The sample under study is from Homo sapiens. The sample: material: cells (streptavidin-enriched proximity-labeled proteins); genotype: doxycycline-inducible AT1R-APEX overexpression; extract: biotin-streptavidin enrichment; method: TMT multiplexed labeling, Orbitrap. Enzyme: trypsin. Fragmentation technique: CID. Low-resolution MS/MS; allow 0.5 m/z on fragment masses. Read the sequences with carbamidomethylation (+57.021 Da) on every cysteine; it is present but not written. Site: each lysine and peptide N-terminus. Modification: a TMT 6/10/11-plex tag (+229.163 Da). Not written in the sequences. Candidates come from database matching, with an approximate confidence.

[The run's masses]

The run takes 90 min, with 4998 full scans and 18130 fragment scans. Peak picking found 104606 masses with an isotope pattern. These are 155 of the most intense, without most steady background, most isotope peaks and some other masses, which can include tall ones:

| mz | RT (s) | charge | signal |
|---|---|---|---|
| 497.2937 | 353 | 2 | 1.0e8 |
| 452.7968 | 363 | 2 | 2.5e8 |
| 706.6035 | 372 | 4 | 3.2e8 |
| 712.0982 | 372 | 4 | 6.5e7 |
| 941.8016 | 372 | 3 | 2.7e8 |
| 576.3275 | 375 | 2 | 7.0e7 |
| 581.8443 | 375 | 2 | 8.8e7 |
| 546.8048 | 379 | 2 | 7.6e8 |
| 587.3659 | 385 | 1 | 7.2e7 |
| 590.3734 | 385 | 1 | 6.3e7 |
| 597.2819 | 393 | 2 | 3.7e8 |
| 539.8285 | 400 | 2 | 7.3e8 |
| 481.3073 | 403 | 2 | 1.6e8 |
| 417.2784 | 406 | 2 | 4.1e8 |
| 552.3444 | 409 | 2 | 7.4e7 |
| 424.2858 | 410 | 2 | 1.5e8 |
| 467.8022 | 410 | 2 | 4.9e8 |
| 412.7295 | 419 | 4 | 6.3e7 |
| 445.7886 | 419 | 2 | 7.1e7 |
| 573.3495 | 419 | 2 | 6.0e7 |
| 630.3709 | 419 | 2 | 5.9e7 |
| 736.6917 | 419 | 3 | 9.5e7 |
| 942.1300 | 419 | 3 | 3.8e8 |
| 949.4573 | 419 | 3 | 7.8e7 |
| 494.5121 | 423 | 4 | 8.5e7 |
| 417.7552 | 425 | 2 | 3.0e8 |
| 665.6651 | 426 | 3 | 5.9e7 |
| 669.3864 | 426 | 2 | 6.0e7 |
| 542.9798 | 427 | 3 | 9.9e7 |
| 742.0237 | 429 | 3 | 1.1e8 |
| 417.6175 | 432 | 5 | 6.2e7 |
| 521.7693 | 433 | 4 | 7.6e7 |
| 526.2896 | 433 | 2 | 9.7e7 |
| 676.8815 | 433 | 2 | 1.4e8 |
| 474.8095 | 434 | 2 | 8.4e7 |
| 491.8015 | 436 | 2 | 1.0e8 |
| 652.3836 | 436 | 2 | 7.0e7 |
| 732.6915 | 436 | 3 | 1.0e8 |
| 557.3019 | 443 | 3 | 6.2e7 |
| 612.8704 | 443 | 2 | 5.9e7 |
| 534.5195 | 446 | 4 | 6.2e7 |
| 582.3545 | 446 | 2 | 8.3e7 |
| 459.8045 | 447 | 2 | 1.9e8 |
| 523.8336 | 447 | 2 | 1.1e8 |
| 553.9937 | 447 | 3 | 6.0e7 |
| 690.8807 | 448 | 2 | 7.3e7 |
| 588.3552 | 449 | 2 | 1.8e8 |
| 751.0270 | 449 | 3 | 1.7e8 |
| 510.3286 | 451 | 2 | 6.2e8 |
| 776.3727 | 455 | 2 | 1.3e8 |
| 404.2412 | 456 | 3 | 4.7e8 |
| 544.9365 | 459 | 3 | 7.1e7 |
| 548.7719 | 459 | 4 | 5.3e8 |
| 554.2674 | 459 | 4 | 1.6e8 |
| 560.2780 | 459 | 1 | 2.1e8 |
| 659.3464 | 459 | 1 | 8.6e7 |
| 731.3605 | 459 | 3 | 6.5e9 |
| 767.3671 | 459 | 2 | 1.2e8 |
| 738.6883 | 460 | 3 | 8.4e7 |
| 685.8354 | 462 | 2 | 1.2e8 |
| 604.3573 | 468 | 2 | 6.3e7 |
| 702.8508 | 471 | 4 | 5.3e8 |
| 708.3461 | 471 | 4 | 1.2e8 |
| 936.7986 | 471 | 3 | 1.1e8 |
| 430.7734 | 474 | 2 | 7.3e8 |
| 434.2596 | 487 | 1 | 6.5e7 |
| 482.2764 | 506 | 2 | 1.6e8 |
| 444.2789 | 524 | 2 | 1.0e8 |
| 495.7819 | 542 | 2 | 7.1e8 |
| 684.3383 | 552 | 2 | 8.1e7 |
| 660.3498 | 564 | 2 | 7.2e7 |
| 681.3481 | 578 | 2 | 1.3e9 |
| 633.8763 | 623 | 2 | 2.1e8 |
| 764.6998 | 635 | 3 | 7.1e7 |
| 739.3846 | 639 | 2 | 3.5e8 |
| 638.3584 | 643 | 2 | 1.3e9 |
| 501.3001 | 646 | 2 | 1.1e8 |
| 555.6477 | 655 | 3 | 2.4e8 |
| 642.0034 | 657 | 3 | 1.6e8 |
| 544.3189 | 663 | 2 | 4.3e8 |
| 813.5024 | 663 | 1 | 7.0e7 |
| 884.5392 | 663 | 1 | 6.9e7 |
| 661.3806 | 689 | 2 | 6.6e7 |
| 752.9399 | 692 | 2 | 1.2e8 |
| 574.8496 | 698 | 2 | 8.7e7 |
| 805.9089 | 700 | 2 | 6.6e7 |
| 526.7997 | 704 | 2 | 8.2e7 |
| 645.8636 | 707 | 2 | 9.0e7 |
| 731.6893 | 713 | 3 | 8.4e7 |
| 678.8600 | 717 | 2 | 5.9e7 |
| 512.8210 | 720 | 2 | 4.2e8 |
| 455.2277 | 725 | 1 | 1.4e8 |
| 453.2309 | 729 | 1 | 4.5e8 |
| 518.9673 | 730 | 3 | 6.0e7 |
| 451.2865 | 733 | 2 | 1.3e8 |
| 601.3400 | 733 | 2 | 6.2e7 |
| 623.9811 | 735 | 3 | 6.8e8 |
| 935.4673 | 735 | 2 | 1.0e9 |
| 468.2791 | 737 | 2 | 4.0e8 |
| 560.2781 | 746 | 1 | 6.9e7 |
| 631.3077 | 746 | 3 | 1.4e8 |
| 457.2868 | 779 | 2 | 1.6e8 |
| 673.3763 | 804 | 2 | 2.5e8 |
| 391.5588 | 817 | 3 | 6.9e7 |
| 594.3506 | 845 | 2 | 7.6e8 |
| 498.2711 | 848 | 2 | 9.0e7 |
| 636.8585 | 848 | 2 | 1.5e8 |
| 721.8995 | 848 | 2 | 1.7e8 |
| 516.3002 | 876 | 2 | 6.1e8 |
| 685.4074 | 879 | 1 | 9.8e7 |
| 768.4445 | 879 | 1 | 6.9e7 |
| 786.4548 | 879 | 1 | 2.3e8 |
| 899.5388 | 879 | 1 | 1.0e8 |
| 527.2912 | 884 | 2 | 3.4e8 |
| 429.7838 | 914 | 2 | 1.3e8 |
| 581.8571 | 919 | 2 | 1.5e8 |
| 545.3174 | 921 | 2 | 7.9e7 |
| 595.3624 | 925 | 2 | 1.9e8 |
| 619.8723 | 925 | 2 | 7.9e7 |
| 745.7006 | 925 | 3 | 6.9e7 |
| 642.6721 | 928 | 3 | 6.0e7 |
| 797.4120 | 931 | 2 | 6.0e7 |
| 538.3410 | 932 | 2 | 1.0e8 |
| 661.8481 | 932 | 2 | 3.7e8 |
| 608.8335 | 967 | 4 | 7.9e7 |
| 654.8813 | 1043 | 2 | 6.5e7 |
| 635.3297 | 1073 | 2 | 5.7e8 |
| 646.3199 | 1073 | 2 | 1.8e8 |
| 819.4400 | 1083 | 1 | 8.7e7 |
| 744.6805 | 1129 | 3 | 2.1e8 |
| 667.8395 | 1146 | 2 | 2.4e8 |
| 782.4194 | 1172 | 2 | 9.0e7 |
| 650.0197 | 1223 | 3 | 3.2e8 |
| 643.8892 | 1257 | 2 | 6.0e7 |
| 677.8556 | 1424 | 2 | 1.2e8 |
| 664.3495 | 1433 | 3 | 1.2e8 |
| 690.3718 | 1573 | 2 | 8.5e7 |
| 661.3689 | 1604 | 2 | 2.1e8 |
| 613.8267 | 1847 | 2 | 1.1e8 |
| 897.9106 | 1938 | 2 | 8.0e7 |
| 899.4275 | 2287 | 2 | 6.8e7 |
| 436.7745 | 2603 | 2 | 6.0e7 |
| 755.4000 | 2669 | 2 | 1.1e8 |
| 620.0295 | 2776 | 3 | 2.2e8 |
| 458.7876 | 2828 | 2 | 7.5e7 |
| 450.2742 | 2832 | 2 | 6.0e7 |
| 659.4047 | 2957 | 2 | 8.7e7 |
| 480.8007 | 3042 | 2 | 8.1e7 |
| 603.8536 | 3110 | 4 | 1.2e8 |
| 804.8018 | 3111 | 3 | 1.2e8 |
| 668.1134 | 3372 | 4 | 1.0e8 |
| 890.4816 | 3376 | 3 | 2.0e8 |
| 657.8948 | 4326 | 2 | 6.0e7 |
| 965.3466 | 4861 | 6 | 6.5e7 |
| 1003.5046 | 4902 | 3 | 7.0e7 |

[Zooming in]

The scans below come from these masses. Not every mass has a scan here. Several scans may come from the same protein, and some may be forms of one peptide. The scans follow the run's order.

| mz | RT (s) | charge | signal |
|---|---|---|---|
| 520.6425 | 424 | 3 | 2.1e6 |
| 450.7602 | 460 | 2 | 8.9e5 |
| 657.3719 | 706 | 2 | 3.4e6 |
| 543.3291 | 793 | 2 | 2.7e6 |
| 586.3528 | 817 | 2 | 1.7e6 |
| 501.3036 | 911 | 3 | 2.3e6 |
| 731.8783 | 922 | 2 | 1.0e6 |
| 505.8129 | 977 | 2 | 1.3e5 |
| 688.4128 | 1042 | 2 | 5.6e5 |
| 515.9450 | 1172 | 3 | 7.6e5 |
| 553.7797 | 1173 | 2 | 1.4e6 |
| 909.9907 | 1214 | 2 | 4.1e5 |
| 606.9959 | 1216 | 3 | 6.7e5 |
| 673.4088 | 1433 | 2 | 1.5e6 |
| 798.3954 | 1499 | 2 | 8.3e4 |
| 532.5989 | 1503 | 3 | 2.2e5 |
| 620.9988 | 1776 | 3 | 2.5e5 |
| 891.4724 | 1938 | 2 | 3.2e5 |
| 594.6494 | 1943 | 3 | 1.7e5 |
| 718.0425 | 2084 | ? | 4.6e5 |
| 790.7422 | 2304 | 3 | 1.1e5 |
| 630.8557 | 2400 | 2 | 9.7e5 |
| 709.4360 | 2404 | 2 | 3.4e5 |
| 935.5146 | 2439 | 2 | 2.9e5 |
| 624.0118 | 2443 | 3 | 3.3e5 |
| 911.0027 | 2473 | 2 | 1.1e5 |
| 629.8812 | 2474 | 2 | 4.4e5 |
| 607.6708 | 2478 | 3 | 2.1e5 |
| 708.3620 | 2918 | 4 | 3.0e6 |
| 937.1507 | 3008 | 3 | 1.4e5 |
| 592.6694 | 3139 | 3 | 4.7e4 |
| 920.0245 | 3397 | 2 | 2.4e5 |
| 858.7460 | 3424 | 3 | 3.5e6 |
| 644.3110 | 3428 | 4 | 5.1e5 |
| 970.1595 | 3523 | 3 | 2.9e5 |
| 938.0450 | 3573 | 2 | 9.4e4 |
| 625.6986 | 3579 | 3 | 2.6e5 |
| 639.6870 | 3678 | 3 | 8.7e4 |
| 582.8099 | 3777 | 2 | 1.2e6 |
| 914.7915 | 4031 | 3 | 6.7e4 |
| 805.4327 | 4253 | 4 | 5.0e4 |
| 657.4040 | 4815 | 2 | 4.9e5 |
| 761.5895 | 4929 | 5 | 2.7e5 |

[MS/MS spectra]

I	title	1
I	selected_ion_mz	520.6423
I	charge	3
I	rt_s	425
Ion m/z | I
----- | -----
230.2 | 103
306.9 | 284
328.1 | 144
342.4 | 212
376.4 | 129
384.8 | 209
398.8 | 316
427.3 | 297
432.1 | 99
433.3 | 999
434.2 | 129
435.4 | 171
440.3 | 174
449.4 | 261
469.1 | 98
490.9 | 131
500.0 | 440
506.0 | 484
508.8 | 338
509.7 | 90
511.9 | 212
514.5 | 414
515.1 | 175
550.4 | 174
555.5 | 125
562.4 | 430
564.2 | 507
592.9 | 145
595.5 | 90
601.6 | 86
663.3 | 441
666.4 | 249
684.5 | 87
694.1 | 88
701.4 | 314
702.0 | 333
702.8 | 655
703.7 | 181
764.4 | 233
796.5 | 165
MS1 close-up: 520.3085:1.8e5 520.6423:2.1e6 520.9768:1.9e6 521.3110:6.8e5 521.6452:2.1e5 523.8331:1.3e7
Best candidate: RPEAITTEGK (confidence 99%)
Source protein: MLX-interacting protein (MLXIP, Q9HAP2)
Ions assigned: 306.9 b3++ | 342.4 b4++ | 376.4 y1+ | 398.8 b5++ | 433.3 y2+ | 434.2 y2+ isotope | 440.3 b6-H2O++ | 449.4 b6++ | 490.9 b7-H2O++ | 500.0 b7++ | 555.5 b8-H2O++ | 562.4 y3+ | 564.2 b8++ | 592.9 b9++ | 663.3 y4+ | 666.4 b4-NH3+ | 764.4 y5+ | 796.5 b5+

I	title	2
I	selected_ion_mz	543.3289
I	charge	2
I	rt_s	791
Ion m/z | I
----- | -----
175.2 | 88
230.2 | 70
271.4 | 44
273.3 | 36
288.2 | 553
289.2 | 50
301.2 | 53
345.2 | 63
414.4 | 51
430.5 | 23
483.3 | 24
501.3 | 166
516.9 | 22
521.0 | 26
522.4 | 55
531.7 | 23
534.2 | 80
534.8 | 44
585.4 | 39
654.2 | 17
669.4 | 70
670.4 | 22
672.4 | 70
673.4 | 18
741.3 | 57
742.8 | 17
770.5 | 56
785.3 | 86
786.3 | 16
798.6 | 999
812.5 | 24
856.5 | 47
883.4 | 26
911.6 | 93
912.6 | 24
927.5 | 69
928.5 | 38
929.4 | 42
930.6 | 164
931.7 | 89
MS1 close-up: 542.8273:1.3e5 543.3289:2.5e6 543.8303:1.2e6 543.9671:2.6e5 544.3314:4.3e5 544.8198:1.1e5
Best candidate: ALSPAELR (confidence 99%)
Source protein: Protein scribble homolog (SCRIB, Q14160)
Ions assigned: 175.2 y1+ | 273.3 a1+ | 288.2 y2+ | 301.2 b1+ | 414.4 b2+ | 483.3 b3-H2O+ | 501.3 b3+ | 534.2 parent-H2O++ | 585.4 y5+ | 669.4 b5+ | 670.4 b5+ isotope | 672.4 y6+ | 673.4 y6+ isotope | 770.5 a6+ | 785.3 y7+ | 786.3 y7+ isotope | 798.6 b6+ | 911.6 b7+ | 912.6 b7+ isotope

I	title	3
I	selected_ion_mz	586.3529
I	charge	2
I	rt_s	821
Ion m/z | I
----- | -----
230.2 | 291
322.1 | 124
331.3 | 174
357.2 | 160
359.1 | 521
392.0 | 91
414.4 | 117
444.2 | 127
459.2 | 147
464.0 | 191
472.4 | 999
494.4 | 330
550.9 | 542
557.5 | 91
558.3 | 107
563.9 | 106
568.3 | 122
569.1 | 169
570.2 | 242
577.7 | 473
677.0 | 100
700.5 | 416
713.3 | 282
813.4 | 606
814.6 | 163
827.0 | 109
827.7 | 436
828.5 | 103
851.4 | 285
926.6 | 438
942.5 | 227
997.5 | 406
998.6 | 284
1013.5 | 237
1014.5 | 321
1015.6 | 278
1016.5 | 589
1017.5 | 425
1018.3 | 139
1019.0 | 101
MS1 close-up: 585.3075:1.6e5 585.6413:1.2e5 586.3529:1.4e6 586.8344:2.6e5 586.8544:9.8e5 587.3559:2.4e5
Best candidate: EILQNVAR (confidence 99%)
Source protein: Rapamycin-insensitive companion of mTOR (RICTOR, Q6R327)
Ions assigned: 230.2 y4++ | 331.3 a1+ | 359.1 b1+ | 444.2 a2+ | 459.2 y4+ | 472.4 b2+ | 557.5 a3+ | 577.7 parent-H2O++ | 700.5 y6+ | 713.3 b4+ | 813.4 y7+ | 814.6 y7+ isotope | 827.7 b5+ | 828.5 b5+ isotope | 926.6 b6+ | 997.5 b7+ | 998.6 b7+ isotope

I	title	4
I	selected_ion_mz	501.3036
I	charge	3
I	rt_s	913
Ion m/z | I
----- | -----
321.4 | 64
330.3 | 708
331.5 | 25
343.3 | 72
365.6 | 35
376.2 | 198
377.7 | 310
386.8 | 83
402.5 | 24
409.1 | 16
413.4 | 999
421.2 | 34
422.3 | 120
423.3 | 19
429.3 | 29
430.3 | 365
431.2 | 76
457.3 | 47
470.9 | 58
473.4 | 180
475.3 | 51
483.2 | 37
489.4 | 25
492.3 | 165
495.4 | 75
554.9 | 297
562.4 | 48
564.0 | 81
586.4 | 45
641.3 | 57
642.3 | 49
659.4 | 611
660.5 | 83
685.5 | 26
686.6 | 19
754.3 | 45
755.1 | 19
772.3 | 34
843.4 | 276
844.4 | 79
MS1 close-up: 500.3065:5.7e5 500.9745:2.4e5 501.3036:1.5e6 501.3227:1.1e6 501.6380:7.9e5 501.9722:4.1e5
Best candidate: EGAVVSAPSVK (confidence 99%)
Source protein: Protein scribble homolog (SCRIB, Q14160)
Ions assigned: 330.3 y4++ | 343.3 b5++ | 365.6 y5++ | 376.2 y1+ | 377.7 b6-H2O++ | 386.8 b6++ | 413.4 b7-H2O++ | 422.3 b7++ | 457.3 y2-H2O+ | 470.9 b8++ | 475.3 y2+ | 554.9 b10-H2O++ | 562.4 y3+ | 564.0 b10++ | 586.4 b4+ | 641.3 y4-H2O+ | 659.4 y4+ | 660.5 y4+ isotope | 685.5 b5+ | 754.3 b6-H2O+ | 755.1 b6-H2O+ isotope | 772.3 b6+ | 843.4 b7+ | 844.4 b7+ isotope

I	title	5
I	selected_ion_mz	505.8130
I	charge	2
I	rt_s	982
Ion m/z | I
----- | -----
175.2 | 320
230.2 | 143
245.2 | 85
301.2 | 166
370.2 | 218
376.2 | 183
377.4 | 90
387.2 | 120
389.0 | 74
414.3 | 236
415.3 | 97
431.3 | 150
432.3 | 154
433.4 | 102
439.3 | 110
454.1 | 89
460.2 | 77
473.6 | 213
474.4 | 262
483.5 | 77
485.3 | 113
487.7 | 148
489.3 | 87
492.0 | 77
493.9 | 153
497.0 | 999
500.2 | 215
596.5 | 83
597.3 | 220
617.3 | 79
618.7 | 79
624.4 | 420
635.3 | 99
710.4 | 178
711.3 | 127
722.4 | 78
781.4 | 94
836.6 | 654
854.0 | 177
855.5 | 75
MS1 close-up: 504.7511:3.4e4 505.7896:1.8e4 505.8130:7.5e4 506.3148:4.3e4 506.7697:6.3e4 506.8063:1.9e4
Best candidate: ALPLPDR (confidence 99%)
Source protein: Ankyrin repeat and SOCS box protein 6 (ASB6, Q9NWX5)
Ions assigned: 175.2 y1+ | 301.2 b1+ | 370.2 y3-NH3+ | 387.2 y3+ | 414.3 b2+ | 483.5 a3+ | 497.0 parent-H2O++ | 500.2 y4+ | 597.3 y5+ | 624.4 b4+ | 710.4 y6+ | 836.6 b6+

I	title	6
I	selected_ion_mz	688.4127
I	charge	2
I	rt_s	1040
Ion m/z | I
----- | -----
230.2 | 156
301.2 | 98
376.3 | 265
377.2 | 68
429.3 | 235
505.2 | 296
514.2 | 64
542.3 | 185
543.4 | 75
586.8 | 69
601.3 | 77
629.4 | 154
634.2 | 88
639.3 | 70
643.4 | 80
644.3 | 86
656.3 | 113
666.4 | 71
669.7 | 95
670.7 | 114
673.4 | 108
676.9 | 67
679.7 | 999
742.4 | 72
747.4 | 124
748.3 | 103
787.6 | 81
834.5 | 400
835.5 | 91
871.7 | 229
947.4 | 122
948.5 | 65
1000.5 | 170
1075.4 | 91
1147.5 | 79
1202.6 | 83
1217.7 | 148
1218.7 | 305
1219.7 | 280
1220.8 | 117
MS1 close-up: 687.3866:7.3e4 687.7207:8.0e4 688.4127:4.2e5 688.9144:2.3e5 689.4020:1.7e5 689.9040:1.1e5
Best candidate: AQLSLEEK (confidence 99%)
Source protein: Coiled-coil domain-containing protein 18 (CCDC18, Q5T9S5)
Ions assigned: 301.2 b1+ | 376.3 y1+ | 377.2 y1+ isotope | 429.3 b2+ | 505.2 y2+ | 514.2 a3+ | 542.3 b3+ | 543.4 b3+ isotope | 601.3 a4+ | 629.4 b4+ | 634.2 y3+ | 679.7 parent-H2O++ | 742.4 b5+ | 747.4 y4+ | 834.5 y5+ | 835.5 y5+ isotope | 947.4 y6+ | 948.5 y6+ isotope | 1000.5 b7+

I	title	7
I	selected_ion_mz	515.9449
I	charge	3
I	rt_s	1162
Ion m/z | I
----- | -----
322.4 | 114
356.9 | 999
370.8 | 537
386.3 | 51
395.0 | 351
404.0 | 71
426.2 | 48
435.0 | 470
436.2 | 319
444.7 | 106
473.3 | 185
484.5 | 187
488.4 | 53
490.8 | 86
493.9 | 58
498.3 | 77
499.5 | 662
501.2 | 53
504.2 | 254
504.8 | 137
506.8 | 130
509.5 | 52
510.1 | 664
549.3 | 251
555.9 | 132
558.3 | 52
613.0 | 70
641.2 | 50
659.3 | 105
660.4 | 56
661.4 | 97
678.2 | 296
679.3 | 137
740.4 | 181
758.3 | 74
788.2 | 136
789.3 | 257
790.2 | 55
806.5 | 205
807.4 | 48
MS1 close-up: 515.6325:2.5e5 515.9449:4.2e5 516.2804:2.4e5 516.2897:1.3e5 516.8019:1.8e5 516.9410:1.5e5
Best candidate: none found

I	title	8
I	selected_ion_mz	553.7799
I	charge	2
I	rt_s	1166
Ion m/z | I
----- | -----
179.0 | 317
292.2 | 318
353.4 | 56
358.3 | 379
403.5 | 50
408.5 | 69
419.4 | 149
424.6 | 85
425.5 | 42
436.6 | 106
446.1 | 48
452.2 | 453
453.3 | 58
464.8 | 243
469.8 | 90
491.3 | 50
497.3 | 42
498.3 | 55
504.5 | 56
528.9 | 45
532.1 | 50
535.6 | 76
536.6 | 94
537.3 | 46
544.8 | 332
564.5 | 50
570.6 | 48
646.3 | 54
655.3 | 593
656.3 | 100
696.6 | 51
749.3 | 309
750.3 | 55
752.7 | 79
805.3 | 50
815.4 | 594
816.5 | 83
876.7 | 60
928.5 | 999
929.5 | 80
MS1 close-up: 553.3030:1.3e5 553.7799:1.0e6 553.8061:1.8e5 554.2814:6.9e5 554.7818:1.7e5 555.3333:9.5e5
Best candidate: QPSICLC (confidence 95%)
Source protein: Sortilin (SORT1, Q99523)
Ions assigned: 179.0 y1+ | 292.2 y2+ | 358.3 b1+ | 452.2 y3+ | 453.3 y3+ isotope | 544.8 parent-H2O++ | 655.3 b4+ | 656.3 b4+ isotope | 749.3 y6+ | 750.3 y6+ isotope | 815.4 b5+ | 816.5 b5+ isotope | 928.5 b6+ | 929.5 b6+ isotope

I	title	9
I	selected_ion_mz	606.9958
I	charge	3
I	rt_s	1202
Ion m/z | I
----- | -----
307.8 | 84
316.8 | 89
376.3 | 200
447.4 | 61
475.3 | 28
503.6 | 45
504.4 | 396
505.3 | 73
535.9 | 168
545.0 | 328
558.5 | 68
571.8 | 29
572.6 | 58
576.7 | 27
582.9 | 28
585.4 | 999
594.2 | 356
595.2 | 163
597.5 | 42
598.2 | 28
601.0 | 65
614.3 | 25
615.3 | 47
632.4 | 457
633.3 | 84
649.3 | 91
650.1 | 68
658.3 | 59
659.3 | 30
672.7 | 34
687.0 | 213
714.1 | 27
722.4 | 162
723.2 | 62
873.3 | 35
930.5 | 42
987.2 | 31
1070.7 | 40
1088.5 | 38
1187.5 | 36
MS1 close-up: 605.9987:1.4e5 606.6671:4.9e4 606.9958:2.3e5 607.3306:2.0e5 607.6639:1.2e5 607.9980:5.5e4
Best candidate: VDEGGWNTVQGAK (confidence 99%)
Source protein: Eukaryotic translation initiation factor 4 gamma 3 (EIF4G3, O43432)
Ions assigned: 307.8 y4-H2O++ | 316.8 y4++ | 376.3 y1+ | 447.4 y2+ | 504.4 y3+ | 505.3 y3+ isotope | 535.9 b8-H2O++ | 545.0 b8++ | 585.4 b9-H2O++ | 594.2 b9++ | 632.4 y4+ | 633.3 y4+ isotope | 649.3 b10-H2O++ | 658.3 b10++ | 687.0 b11++ | 722.4 b12++ | 1088.5 b8+ | 1187.5 b9+

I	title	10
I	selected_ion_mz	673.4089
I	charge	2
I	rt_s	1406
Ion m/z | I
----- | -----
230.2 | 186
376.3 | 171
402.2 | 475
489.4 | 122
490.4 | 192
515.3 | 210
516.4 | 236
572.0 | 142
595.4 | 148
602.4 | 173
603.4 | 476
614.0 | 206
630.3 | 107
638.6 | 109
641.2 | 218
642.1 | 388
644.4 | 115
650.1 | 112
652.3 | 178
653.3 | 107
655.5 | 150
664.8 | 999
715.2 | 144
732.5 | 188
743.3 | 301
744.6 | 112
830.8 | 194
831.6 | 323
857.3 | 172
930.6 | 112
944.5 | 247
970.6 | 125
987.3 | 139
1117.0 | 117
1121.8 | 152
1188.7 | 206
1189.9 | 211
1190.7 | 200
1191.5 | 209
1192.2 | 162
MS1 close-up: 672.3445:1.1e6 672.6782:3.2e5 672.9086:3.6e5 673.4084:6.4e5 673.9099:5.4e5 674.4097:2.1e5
Best candidate: GDIVELNK (confidence 99%)
Source protein: Colorectal mutant cancer protein (MCC, P23508)
Ions assigned: 376.3 y1+ | 402.2 b2+ | 490.4 y2+ | 515.3 b3+ | 603.4 y3+ | 664.8 parent-H2O++ | 732.5 y4+ | 743.3 b5+ | 831.6 y5+ | 944.5 y6+ | 970.6 b7+

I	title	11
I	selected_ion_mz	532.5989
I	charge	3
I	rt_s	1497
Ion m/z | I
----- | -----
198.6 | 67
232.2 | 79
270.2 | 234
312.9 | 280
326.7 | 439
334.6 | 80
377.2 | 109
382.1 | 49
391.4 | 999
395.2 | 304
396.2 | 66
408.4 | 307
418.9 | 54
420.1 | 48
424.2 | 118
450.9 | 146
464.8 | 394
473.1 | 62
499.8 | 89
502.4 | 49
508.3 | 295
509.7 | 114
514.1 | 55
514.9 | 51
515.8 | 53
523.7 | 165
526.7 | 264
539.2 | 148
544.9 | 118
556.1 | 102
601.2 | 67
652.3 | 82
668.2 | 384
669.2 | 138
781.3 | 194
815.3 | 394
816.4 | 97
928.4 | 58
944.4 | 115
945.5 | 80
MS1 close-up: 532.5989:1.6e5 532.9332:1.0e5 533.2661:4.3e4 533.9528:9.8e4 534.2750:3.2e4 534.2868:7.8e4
Best candidate: GHDLEFCLYGR (confidence 99%)
Source protein: Sortilin (SORT1, Q99523)
Ions assigned: 198.6 y3++ | 232.2 y2+ | 270.2 b3++ | 326.7 b4++ | 334.6 y5++ | 377.2 y3-H2O+ | 382.1 b5-H2O++ | 391.4 b5++ | 395.2 y3+ | 408.4 y6++ | 424.2 b2+ | 464.8 b6++ | 508.3 y4+ | 526.7 parent-H2O+++ | 539.2 b3+ | 544.9 b7++ | 601.2 b8++ | 652.3 b4+ | 668.2 y5+ | 669.2 y5+ isotope | 781.3 b5+ | 815.3 y6+ | 816.4 y6+ isotope | 928.4 b6+ | 944.4 y7+ | 945.5 y7+ isotope

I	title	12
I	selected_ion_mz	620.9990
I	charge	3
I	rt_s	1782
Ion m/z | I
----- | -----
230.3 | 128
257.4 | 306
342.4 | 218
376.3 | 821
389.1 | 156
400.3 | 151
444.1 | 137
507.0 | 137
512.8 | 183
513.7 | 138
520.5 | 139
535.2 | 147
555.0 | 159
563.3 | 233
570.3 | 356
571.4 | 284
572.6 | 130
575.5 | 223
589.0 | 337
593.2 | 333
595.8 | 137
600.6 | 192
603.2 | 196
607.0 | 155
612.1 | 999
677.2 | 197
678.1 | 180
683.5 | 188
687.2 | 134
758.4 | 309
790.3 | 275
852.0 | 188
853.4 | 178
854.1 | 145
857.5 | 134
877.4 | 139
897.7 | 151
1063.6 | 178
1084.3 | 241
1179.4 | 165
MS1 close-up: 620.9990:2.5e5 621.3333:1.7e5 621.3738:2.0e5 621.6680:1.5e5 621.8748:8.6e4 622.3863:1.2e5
Best candidate: FGNELSADDLGHK (confidence 99%)
Source protein: 1-phosphatidylinositol 4,5-bisphosphate phosphodiesterase beta-4 (PLCB4, Q15147)
Ions assigned: 257.4 y2++ | 342.4 y4++ | 376.3 y1+ | 570.3 y3+ | 593.2 y9++ | 677.2 b4+ | 683.5 y4+ | 790.3 b5+ | 877.4 b6+ | 1063.6 b8+

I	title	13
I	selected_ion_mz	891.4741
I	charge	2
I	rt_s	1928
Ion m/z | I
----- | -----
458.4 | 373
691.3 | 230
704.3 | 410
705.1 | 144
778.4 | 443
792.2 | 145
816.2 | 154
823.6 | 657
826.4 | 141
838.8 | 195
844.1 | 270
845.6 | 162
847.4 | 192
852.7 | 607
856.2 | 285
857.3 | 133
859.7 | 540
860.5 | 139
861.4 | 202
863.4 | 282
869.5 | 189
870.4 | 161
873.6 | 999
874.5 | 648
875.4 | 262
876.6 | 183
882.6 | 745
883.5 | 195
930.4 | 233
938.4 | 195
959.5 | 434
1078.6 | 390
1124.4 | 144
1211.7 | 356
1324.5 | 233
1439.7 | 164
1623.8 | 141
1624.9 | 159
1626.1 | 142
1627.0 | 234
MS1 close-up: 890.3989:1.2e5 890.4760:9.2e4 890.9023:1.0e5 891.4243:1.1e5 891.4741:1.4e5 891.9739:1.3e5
Best candidate: LDLSSVDTGECK (confidence 98%)
Source protein: 1-phosphatidylinositol 4,5-bisphosphate phosphodiesterase eta-1 (PLCH1, Q4KWH8)
Ions assigned: 458.4 b2+ | 704.3 y4-H2O+ | 823.6 y5+ | 826.4 b6-H2O+ | 882.6 parent-H2O++ | 938.4 y6+ | 959.5 b7+ | 1124.4 y8+ | 1211.7 y9+ | 1324.5 y10+ | 1439.7 y11+

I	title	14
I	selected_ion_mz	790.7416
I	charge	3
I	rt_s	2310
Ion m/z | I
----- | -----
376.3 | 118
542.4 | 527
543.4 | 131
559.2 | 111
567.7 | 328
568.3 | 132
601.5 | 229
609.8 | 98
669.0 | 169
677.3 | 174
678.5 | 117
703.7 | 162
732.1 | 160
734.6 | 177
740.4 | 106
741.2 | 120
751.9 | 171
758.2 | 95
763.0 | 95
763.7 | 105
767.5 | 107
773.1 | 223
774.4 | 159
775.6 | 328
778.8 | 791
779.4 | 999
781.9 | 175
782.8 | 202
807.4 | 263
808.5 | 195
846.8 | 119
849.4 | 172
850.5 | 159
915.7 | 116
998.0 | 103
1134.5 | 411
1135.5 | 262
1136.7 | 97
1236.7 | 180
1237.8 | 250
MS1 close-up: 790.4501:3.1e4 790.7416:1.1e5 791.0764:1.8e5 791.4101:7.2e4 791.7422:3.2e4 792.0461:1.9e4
Best candidate: ALQPPAPSGSTPSTPVEFDSR (confidence 90%)
Source protein: Eukaryotic translation initiation factor 4 gamma 3 (EIF4G3, O43432)
Ions assigned: 542.4 b3+ | 543.4 b3+ isotope | 567.7 y10++ | 779.4 a6+ | 782.8 y15++ | 807.4 b6+ | 849.4 y7+ | 998.0 b18++ | 1134.5 y10+ | 1236.7 b11+

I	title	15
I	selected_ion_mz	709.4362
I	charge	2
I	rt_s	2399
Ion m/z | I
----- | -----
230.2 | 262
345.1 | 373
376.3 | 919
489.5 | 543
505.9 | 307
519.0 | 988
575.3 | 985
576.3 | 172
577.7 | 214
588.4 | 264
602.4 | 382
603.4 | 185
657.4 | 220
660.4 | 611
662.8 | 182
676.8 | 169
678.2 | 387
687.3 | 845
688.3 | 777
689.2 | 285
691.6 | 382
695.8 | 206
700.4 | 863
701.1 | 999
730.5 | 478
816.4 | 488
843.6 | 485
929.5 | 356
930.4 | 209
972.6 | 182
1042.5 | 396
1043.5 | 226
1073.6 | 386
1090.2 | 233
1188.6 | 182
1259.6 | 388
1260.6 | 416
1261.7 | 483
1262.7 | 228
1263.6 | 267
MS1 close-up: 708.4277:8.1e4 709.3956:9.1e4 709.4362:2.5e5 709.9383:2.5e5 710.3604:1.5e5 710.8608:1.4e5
Best candidate: DTEIQLLK (confidence 98%)
Source protein: Centrosomal protein of 135 kDa (CEP135, Q66GS9)
Ions assigned: 345.1 b1+ | 376.3 y1+ | 489.5 y2+ | 575.3 b3+ | 576.3 b3+ isotope | 602.4 y3+ | 603.4 y3+ isotope | 700.4 parent-H2O++ | 730.5 y4+ | 816.4 b5+ | 843.6 y5+ | 929.5 b6+ | 930.4 b6+ isotope | 972.6 y6+ | 1042.5 b7+ | 1043.5 b7+ isotope | 1073.6 y7+

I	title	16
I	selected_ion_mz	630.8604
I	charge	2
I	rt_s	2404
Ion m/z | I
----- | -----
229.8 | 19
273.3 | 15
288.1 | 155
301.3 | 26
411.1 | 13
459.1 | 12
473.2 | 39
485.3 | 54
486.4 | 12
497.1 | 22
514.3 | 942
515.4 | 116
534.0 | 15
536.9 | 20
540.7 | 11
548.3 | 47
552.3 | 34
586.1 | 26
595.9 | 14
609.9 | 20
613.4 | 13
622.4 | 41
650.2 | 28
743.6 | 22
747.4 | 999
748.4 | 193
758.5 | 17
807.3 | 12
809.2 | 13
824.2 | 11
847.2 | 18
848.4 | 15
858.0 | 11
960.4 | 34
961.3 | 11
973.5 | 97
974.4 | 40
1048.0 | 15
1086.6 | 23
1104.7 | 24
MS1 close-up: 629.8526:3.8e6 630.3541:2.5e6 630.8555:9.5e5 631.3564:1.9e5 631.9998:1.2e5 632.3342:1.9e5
Best candidate: ALAFDPELR (confidence 99%)
Source protein: Lethal(2) giant larvae protein homolog 1 (LLGL1, Q15334)
Ions assigned: 288.1 y2+ | 301.3 b1+ | 485.3 b3+ | 486.4 b3+ isotope | 497.1 y4-NH3+ | 514.3 y4+ | 515.4 y4+ isotope | 747.4 b5+ | 748.4 b5+ isotope | 960.4 y8+ | 961.3 y8+ isotope | 973.5 b7+ | 974.4 b7+ isotope | 1086.6 b8+

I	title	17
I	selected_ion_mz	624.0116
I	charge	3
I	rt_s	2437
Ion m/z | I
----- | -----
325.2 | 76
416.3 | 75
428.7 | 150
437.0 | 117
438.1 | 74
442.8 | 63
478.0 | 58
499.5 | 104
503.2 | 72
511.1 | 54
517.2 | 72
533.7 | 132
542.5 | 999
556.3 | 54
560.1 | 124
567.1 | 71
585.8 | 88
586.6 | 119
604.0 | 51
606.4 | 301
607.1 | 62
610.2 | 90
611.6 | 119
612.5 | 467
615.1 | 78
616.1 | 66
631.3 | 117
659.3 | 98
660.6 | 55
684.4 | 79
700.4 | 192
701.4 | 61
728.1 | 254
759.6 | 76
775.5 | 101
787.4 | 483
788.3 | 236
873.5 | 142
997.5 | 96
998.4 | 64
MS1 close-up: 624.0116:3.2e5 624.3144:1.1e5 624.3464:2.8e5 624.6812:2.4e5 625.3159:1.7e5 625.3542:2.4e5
Best candidate: EDLLSPINQNTLQR (confidence 99%)
Source protein: Rapamycin-insensitive companion of mTOR (RICTOR, Q6R327)
Ions assigned: 416.3 y3+ | 437.0 y7++ | 499.5 b7++ | 517.2 y4+ | 533.7 y9-NH3++ or y9-H2O++ | 542.5 y9++ | 556.3 b8++ | 585.8 y10++ | 611.6 b9-H2O++ | 631.3 y5+ | 700.4 b4+ | 701.4 b4+ isotope | 728.1 b11++ | 775.5 b12-H2O++ | 787.4 b5+ | 788.3 b5+ isotope | 873.5 y7+ | 997.5 b7+ | 998.4 b7+ isotope

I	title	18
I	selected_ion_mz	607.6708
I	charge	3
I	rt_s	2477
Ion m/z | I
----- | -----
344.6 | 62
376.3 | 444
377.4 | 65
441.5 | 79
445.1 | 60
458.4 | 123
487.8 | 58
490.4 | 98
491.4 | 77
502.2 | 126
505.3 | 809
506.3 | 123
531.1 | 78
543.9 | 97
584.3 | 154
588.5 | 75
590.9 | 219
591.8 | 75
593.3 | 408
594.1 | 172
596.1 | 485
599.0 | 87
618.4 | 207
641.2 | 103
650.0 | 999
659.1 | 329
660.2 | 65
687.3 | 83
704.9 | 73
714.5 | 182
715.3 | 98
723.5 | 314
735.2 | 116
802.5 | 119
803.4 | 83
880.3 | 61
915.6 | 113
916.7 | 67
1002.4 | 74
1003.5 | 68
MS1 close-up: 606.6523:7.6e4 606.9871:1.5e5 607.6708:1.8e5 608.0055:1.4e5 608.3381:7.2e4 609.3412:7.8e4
Best candidate: DQLTDLSNSLEK (confidence 99%)
Source protein: Golgin subfamily B member 1 (GOLGB1, Q14789)
Ions assigned: 376.3 y1+ | 377.4 y1+ isotope | 458.4 b6++ | 505.3 y2+ | 506.3 y2+ isotope | 593.3 b9-H2O++ | 618.4 y3+ or y9++ | 650.0 b10-H2O++ | 659.1 b10++ | 714.5 b11-H2O++ | 723.5 b11++ | 802.5 b5+ | 915.6 b6+ | 916.7 b6+ isotope

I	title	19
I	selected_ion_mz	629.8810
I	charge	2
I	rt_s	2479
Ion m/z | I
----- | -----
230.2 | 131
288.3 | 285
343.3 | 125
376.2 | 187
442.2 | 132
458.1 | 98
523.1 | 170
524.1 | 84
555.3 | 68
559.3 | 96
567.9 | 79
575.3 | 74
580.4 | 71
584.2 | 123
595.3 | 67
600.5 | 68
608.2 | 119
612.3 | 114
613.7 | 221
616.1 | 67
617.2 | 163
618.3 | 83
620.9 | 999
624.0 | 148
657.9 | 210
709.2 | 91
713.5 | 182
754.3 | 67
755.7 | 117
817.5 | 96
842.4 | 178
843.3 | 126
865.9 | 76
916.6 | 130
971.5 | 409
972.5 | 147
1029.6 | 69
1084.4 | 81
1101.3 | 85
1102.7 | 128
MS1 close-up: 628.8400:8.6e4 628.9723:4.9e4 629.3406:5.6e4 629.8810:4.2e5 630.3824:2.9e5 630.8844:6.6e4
Best candidate: LVTGIEELR (confidence 99%)
Source protein: Coiled-coil domain-containing protein 18 (CCDC18, Q5T9S5)
Ions assigned: 288.3 y2+ | 343.3 b1+ | 442.2 b2+ | 600.5 b4+ | 620.9 parent-H2O++ | 713.5 b5+ | 817.5 y7+ | 842.4 b6+ | 916.6 y8+ | 971.5 b7+ | 972.5 b7+ isotope | 1084.4 b8+

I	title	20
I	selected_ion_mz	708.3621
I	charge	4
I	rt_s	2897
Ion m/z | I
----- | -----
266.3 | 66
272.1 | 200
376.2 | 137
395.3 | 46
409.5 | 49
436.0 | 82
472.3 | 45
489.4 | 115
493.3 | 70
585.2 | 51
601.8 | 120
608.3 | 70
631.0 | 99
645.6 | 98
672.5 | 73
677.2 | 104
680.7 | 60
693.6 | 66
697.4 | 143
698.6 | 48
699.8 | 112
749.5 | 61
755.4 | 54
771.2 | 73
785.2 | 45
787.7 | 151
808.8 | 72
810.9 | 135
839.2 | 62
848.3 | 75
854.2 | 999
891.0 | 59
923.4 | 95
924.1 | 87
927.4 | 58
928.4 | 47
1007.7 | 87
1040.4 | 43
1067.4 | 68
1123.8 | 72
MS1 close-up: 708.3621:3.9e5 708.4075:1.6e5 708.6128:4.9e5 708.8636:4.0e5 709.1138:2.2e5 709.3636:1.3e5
Best candidate: RESNTPAPSTQGLPDSWGIIAEPR + a sodium ion in place of a proton (+21.982 Da) (site open) (confidence 40%)
Source protein: Insulin receptor substrate 4 (IRS4, O14654), if the peptide is right
Ions assigned: 272.1 y2+ | 472.3 y4+ | 493.3 b7++ | 699.8 b11++ | 755.4 y7+ | 785.2 b13++ | 923.4 y17++ or y8-H2O+ | 1007.7 y19++ | 1067.4 b18++ | 1123.8 b19++

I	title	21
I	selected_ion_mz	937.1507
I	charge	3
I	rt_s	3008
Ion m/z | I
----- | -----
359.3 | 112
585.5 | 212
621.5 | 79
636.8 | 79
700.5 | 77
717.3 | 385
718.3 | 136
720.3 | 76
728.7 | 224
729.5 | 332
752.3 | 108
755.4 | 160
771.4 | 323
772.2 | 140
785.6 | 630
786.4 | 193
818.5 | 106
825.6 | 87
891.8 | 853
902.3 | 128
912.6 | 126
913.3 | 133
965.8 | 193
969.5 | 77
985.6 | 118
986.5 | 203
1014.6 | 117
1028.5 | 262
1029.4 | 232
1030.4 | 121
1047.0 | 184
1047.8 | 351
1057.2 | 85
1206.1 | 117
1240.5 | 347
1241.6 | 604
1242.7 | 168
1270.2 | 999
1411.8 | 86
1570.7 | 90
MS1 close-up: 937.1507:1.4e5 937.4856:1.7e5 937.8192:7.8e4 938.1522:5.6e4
Best candidate: RESN(deam)TPAPSTQGLPDSWGIIAEPR (confidence 85%)
Source protein: Insulin receptor substrate 4 (IRS4, O14654)
Ions assigned: 359.3 b4++ | 700.5 b11++ | 717.3 b4+ | 718.3 b4+ isotope | 728.7 b12++ | 755.4 y7+ | 785.6 b13++ | 818.5 b5+ | 891.8 b15++ | 912.6 y17++ | 969.5 b7-NH3+ | 986.5 b7+ | 1028.5 y9+ | 1047.0 y20++ | 1240.5 y11+

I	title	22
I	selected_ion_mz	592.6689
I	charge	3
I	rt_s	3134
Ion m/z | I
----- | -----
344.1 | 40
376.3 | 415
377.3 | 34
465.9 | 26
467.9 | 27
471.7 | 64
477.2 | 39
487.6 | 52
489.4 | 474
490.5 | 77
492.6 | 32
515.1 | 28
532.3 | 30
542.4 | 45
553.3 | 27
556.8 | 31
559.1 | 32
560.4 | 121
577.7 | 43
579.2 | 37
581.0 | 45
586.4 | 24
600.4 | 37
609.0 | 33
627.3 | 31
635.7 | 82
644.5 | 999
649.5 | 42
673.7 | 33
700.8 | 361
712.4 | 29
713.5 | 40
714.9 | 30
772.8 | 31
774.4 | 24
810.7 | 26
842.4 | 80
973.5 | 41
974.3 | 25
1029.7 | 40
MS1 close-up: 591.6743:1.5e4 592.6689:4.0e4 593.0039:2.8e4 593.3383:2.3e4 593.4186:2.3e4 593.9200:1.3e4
Best candidate: QELLEMDQALK (confidence 99%)
Source protein: Coiled-coil domain-containing protein 18 (CCDC18, Q5T9S5)
Ions assigned: 376.3 y1+ | 377.3 y1+ isotope | 467.9 y6++ | 489.4 y2+ | 490.5 y2+ isotope | 532.3 y7++ | 542.4 y3-H2O+ | 560.4 y3+ | 600.4 b3+ | 609.0 b8++ | 635.7 b9-H2O++ or b9-NH3++ | 644.5 b9++ | 700.8 b10++ | 713.5 b4+ | 842.4 b5+ | 973.5 b6+

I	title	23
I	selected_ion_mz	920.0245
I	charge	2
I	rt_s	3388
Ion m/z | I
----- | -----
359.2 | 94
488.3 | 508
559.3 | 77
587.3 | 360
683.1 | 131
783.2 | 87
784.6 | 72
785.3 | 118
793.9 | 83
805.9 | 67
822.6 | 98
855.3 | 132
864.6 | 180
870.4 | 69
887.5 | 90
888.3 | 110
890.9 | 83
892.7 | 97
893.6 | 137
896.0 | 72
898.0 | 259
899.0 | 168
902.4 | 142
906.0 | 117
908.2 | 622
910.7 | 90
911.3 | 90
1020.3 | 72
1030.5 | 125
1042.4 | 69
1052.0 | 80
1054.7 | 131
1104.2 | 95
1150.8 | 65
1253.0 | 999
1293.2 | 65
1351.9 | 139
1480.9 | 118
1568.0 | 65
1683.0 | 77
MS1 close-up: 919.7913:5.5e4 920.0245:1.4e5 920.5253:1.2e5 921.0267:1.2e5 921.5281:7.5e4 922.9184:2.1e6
Best candidate: EEVPTPTLGSITIPR (confidence 75%)
Source protein: DENN domain-containing protein 1A (DENND1A, Q8TEH3), if the peptide is right
Ions assigned: 359.2 b1+ | 488.3 b2+ | 559.3 a3+ | 587.3 b3+ | 785.3 b5+ | 864.6 b6-H2O+ | 911.3 parent-H2O++ | 1054.7 y10+ | 1351.9 y13+ | 1480.9 y14+ | 1568.0 b13+

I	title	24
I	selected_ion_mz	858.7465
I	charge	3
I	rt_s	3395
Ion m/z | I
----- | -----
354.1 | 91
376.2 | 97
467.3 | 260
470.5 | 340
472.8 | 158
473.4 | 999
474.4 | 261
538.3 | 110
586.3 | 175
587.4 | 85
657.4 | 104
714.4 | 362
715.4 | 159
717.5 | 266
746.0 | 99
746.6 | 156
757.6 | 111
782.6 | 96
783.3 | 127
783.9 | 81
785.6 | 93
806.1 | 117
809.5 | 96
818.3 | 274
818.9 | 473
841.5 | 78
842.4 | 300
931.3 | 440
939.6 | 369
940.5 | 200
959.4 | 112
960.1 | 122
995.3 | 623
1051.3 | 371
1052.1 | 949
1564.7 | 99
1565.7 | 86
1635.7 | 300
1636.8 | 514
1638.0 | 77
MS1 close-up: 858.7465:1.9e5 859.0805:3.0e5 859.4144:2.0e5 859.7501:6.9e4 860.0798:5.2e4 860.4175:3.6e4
Best candidate: DNDSESDYMFMAPGAGAIPK (confidence 90%)
Source protein: Insulin receptor substrate 4 (IRS4, O14654)
Ions assigned: 376.2 y1+ | 470.5 y8++ | 473.4 y2+ | 474.4 y2+ isotope | 586.3 y3+ | 587.4 y3+ isotope | 657.4 y4+ | 714.4 y5+ | 715.4 y5+ isotope | 717.5 b10++ | 782.6 b11++ | 785.6 y6+ | 809.5 b12-H2O++ | 818.3 b12++ | 842.4 y7+ | 931.3 b15++ | 939.6 y8+ | 940.5 y8+ isotope | 959.4 b16++ | 995.3 b17++ | 1051.3 b18++ | 1564.7 b11+ | 1565.7 b11+ isotope | 1635.7 b12+

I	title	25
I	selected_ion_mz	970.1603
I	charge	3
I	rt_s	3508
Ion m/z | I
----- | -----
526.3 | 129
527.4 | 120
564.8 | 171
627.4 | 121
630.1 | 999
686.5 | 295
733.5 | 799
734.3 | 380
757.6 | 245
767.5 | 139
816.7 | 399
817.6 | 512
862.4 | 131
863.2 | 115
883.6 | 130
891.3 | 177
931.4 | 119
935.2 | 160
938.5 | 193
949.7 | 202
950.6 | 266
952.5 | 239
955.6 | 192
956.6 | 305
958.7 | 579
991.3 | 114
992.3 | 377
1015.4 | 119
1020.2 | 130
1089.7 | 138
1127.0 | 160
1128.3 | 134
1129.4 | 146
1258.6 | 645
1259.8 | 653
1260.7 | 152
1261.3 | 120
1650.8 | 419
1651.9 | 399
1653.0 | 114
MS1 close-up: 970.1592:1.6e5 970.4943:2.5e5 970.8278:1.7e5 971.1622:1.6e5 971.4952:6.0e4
Best candidate: LPSTDQQESCSSTPGLEEPLFK (confidence 90%)
Source protein: Golgin subfamily B member 1 (GOLGB1, Q14789)
Ions assigned: 564.8 b8++ | 630.1 y9++ | 733.5 y4+ | 734.3 y4+ isotope | 767.5 y12++ | 816.7 b13-H2O++ | 862.4 y5+ | 891.3 y14++ | 950.6 b16-H2O++ | 955.6 y15++ | 1128.3 b19-H2O++ or b8+ | 1258.6 y9+ | 1650.8 b13+ | 1651.9 b13+ isotope

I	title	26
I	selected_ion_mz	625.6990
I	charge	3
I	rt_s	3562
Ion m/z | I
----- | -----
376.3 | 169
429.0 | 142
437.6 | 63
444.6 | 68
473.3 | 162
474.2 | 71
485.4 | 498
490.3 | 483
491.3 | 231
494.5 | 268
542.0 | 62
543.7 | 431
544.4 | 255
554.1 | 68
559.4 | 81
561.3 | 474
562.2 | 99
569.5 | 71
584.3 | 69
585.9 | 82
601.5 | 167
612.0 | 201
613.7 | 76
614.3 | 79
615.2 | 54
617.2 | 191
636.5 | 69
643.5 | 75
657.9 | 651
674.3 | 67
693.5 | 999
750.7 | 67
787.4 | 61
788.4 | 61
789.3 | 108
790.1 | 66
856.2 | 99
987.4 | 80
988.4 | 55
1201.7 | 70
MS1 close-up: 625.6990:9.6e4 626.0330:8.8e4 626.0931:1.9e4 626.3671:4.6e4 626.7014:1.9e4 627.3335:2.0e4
Best candidate: EVSEISIVDIANK (confidence 99%)
Source protein: Golgin subfamily B member 1 (GOLGB1, Q14789)
Ions assigned: 376.3 y1+ | 444.6 y6++ | 473.3 y2-NH3+ | 485.4 b7-H2O++ | 490.3 y2+ | 494.5 b7++ | 543.7 b8++ | 561.3 y3+ | 562.2 y3+ isotope | 601.5 y9++ or b9++ | 657.9 b10++ | 693.5 b11++ | 787.4 b5+ | 789.3 y5+ | 987.4 b7+ | 988.4 b7+ isotope

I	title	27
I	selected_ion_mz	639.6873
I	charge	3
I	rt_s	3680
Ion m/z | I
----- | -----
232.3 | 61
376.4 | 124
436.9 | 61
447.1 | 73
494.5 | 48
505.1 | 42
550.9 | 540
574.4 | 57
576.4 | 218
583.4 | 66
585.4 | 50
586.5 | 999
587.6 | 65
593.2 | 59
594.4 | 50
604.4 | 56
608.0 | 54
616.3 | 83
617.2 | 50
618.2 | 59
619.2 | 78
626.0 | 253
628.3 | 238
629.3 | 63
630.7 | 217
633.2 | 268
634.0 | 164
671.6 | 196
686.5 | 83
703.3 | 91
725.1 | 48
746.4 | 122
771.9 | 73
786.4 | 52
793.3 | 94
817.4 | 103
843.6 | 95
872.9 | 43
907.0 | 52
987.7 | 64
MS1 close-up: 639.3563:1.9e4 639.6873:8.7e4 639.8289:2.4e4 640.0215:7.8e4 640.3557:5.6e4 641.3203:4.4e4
Best candidate: IEITSVDLALGNETGR (confidence 99%)
Source protein: Trafficking protein particle complex subunit 11 (TRAPPC11, Q7Z392)
Ions assigned: 232.3 y2+ | 550.9 b8++ | 576.4 y5+ | 585.4 b3+ | 586.5 b9++ | 616.3 y12++ or y6-NH3+ | 633.2 y6+ | 671.6 b11++ | 686.5 b4+ | 746.4 y7+ | 793.3 b13++ | 817.4 y8+ | 843.6 b14++ | 987.7 b7+

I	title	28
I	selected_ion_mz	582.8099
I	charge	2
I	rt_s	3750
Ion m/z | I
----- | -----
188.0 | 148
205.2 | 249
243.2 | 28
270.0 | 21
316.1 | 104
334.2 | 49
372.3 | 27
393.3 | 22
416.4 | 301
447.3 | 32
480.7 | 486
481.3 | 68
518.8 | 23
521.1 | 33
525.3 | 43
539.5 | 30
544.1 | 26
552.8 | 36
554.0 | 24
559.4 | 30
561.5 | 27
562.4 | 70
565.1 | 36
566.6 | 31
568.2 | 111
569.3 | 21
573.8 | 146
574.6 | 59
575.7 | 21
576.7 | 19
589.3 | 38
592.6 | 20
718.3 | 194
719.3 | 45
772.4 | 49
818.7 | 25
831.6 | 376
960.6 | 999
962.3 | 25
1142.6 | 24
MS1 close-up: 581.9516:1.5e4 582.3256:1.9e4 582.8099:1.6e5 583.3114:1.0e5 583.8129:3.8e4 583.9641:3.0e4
Best candidate: YPVELEW (confidence 99%)
Source protein: Amidophosphoribosyltransferase (PPAT, Q06203)
Ions assigned: 188.0 y1-NH3+ | 205.2 y1+ | 316.1 y2-H2O+ | 334.2 y2+ | 393.3 b1+ | 447.3 y3+ | 561.5 a3+ | 573.8 parent-H2O++ | 589.3 b3+ | 718.3 b4+ | 719.3 b4+ isotope | 772.4 y6+ | 831.6 b5+ | 960.6 b6+

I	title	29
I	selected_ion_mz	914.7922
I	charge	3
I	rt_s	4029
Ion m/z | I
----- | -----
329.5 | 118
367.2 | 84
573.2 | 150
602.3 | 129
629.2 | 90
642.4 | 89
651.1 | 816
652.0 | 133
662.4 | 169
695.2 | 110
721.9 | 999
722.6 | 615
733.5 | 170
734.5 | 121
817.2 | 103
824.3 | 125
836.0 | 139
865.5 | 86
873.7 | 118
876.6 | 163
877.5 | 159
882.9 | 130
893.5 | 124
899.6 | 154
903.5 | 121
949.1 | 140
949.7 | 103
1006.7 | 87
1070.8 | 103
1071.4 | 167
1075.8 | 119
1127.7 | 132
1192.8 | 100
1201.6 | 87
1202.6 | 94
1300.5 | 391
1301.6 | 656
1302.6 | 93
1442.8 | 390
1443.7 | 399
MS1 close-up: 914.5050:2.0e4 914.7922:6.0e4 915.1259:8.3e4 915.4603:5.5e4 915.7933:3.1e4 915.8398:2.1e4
Best candidate: VPFCGPGEQVPGPDSLTLGDDSIR (confidence 90%)
Source protein: Palmitoyltransferase ZDHHC8 (ZDHHC8, Q9ULC8)
Ions assigned: 329.5 b1+ | 573.2 b3+ | 651.1 b10++ | 662.4 y6+ | 721.9 y14++ | 733.5 b4+ | 876.6 y8+ | 1201.6 b9+ | 1300.5 b10+ | 1442.8 y14+ | 1443.7 y14+ isotope

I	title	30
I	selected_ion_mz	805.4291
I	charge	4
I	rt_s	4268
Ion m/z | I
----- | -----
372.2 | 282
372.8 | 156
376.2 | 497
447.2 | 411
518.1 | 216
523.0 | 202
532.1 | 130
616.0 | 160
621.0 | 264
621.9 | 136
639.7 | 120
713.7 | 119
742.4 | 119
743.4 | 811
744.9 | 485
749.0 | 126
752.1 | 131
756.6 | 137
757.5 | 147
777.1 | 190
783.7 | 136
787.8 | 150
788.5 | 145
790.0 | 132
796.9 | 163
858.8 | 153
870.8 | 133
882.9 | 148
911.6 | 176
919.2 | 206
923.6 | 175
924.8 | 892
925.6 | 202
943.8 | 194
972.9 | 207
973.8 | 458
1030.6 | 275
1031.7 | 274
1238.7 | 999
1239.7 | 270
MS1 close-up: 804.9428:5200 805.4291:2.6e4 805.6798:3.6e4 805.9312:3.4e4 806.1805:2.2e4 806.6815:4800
Best candidate: EYVRPGLPVTFIDEVDSEEAPQAAK (confidence 99%)
Source protein: Taperin (TPRN, Q4KMQ1)
Ions assigned: 372.2 y5++ | 376.2 y1+ | 447.2 y2+ | 518.1 y3+ | 523.0 b7++ | 621.0 b9++ | 743.4 y5+ | 744.9 b11++ | 752.1 y12++ | 858.8 b13++ | 923.6 b14++ | 972.9 b15++ | 1030.6 b16++ or y17-H2O++ | 1238.7 b20++

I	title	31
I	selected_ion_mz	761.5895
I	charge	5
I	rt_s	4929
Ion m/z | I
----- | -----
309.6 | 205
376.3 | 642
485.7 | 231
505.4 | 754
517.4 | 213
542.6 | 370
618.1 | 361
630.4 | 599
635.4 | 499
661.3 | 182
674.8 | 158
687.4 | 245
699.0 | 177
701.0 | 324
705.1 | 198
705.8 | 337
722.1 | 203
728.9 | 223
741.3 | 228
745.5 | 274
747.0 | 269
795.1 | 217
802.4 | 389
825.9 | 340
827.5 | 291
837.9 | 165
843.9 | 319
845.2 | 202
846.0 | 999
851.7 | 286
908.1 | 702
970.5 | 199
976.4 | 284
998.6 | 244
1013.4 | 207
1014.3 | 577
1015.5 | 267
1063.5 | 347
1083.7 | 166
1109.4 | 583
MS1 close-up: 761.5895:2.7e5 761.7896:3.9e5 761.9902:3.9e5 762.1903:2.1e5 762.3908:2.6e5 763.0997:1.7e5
Best candidate: STVIGPGELWMQVDDCVVAQNMHELFLEK (confidence 90%)
Source protein: Insulin receptor substrate 4 (IRS4, O14654)
Ions assigned: 376.3 y1+ | 505.4 y2+ | 517.4 b3+ | 618.1 y3+ | 630.4 b4+ | 687.4 b5+ | 795.1 y11++ | 802.4 y18+++ | 846.0 y19+++ | 908.1 y20+++ | 970.5 b8+ | 1083.7 b9+

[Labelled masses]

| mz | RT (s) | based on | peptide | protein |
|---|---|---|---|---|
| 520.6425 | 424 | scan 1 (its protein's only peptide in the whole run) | RPEAITTEGK | MLXIP (rests on one peptide) |
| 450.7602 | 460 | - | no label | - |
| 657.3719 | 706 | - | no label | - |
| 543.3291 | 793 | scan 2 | ALSPAELR | SCRIB |
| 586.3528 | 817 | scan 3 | EILQNVAR | RICTOR |
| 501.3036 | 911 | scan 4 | EGAVVSAPSVK | SCRIB |
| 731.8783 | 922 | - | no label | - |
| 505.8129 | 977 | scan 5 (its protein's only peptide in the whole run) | ALPLPDR | ASB6 (rests on one peptide) |
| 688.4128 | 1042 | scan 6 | AQLSLEEK | CCDC18 |
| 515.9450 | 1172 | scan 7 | no label | - |
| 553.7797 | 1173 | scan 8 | QPSICLC | SORT1 |
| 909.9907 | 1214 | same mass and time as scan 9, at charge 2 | VDEGGWNTVQGAK | EIF4G3 |
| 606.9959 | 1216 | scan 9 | VDEGGWNTVQGAK | EIF4G3 |
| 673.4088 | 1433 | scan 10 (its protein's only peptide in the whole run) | GDIVELNK | MCC (rests on one peptide) |
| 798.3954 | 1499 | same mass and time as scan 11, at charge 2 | GHDLEFCLYGR | SORT1 |
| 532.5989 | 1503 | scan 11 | GHDLEFCLYGR | SORT1 |
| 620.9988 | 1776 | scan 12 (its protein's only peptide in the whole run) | FGNELSADDLGHK | PLCB4 (rests on one peptide) |
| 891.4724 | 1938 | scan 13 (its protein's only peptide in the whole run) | LDLSSVDTGECK | PLCH1 (rests on one peptide) |
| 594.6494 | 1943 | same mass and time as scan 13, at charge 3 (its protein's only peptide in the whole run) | LDLSSVDTGECK | PLCH1 (rests on one peptide) |
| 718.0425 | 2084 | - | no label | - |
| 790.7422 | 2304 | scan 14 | ALQPPAPSGSTPSTPVEFDSR | EIF4G3 |
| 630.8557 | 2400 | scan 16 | ALAFDPELR | LLGL1 |
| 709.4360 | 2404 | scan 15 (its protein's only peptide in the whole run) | DTEIQLLK | CEP135 (rests on one peptide) |
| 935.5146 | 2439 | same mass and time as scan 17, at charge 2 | EDLLSPINQNTLQR | RICTOR |
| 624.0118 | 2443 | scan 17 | EDLLSPINQNTLQR | RICTOR |
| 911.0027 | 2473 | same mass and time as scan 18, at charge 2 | DQLTDLSNSLEK | GOLGB1 |
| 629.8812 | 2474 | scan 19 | LVTGIEELR | CCDC18 |
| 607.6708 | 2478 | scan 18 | DQLTDLSNSLEK | GOLGB1 |
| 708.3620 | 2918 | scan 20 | RESNTPAPSTQGLPDSWGIIAEPR with a sodium ion in place of a proton (+21.982 Da) (unlocalised) (only a guess) | IRS4, if the peptide is right |
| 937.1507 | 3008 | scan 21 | RESN(deam)TPAPSTQGLPDSWGIIAEPR | IRS4 |
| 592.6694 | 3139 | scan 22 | QELLEMDQALK | CCDC18 |
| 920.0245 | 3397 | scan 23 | EEVPTPTLGSITIPR (uncertain) | DENND1A, if the peptide is right |
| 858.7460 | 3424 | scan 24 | DNDSESDYMFMAPGAGAIPK | IRS4 |
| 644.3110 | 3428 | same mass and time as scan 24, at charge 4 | DNDSESDYMFMAPGAGAIPK | IRS4 |
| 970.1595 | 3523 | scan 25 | LPSTDQQESCSSTPGLEEPLFK | GOLGB1 |
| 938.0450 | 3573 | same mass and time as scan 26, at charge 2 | EVSEISIVDIANK | GOLGB1 |
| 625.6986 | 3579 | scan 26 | EVSEISIVDIANK | GOLGB1 |
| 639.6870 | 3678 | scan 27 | IEITSVDLALGNETGR | TRAPPC11 |
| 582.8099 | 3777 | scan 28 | YPVELEW | PPAT |
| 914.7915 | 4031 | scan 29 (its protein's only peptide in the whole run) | VPFCGPGEQVPGPDSLTLGDDSIR | ZDHHC8 (rests on one peptide) |
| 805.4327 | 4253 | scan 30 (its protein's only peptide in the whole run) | EYVRPGLPVTFIDEVDSEEAPQAAK | TPRN (rests on one peptide) |
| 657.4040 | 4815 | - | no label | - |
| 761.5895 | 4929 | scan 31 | STVIGPGELWMQVDDCVVAQNMHELFLEK | IRS4 |

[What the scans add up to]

- Scans 2 and 4: 2 peptides of Protein scribble homolog (SCRIB, Q14160). These scans cover residues 695-705 and 1484-1491 of its 1655 residues.
- Scans 3 and 17: 2 peptides of Rapamycin-insensitive companion of mTOR (RICTOR, Q6R327). These scans cover residues 40-47 and 1392-1405 of its 1708 residues.
- Scans 6, 19 and 22: 3 peptides of Coiled-coil domain-containing protein 18 (CCDC18, Q5T9S5). These scans cover residues 520-528, 974-981 and 1004-1014 of its 1454 residues.
- Scans 8 and 11: 2 peptides of Sortilin (SORT1, Q99523). These scans cover residues 662-668 and 696-706 of its 831 residues.
- Scans 9 and 14: 2 peptides of Eukaryotic translation initiation factor 4 gamma 3 (EIF4G3, O43432). These scans cover residues 1030-1042 and 1103-1123 of its 1585 residues.
- Scans 18, 25 and 26: 3 peptides of Golgin subfamily B member 1 (GOLGB1, Q14789). These scans cover residues 523-535, 1248-1269 and 2319-2330 of its 3259 residues.
- Scans 21, 24 and 31: 3 peptides of Insulin receptor substrate 4 (IRS4, O14654). These scans cover residues 299-327, 772-791 and 929-952 of its 1257 residues. Scan 20 may belong here too.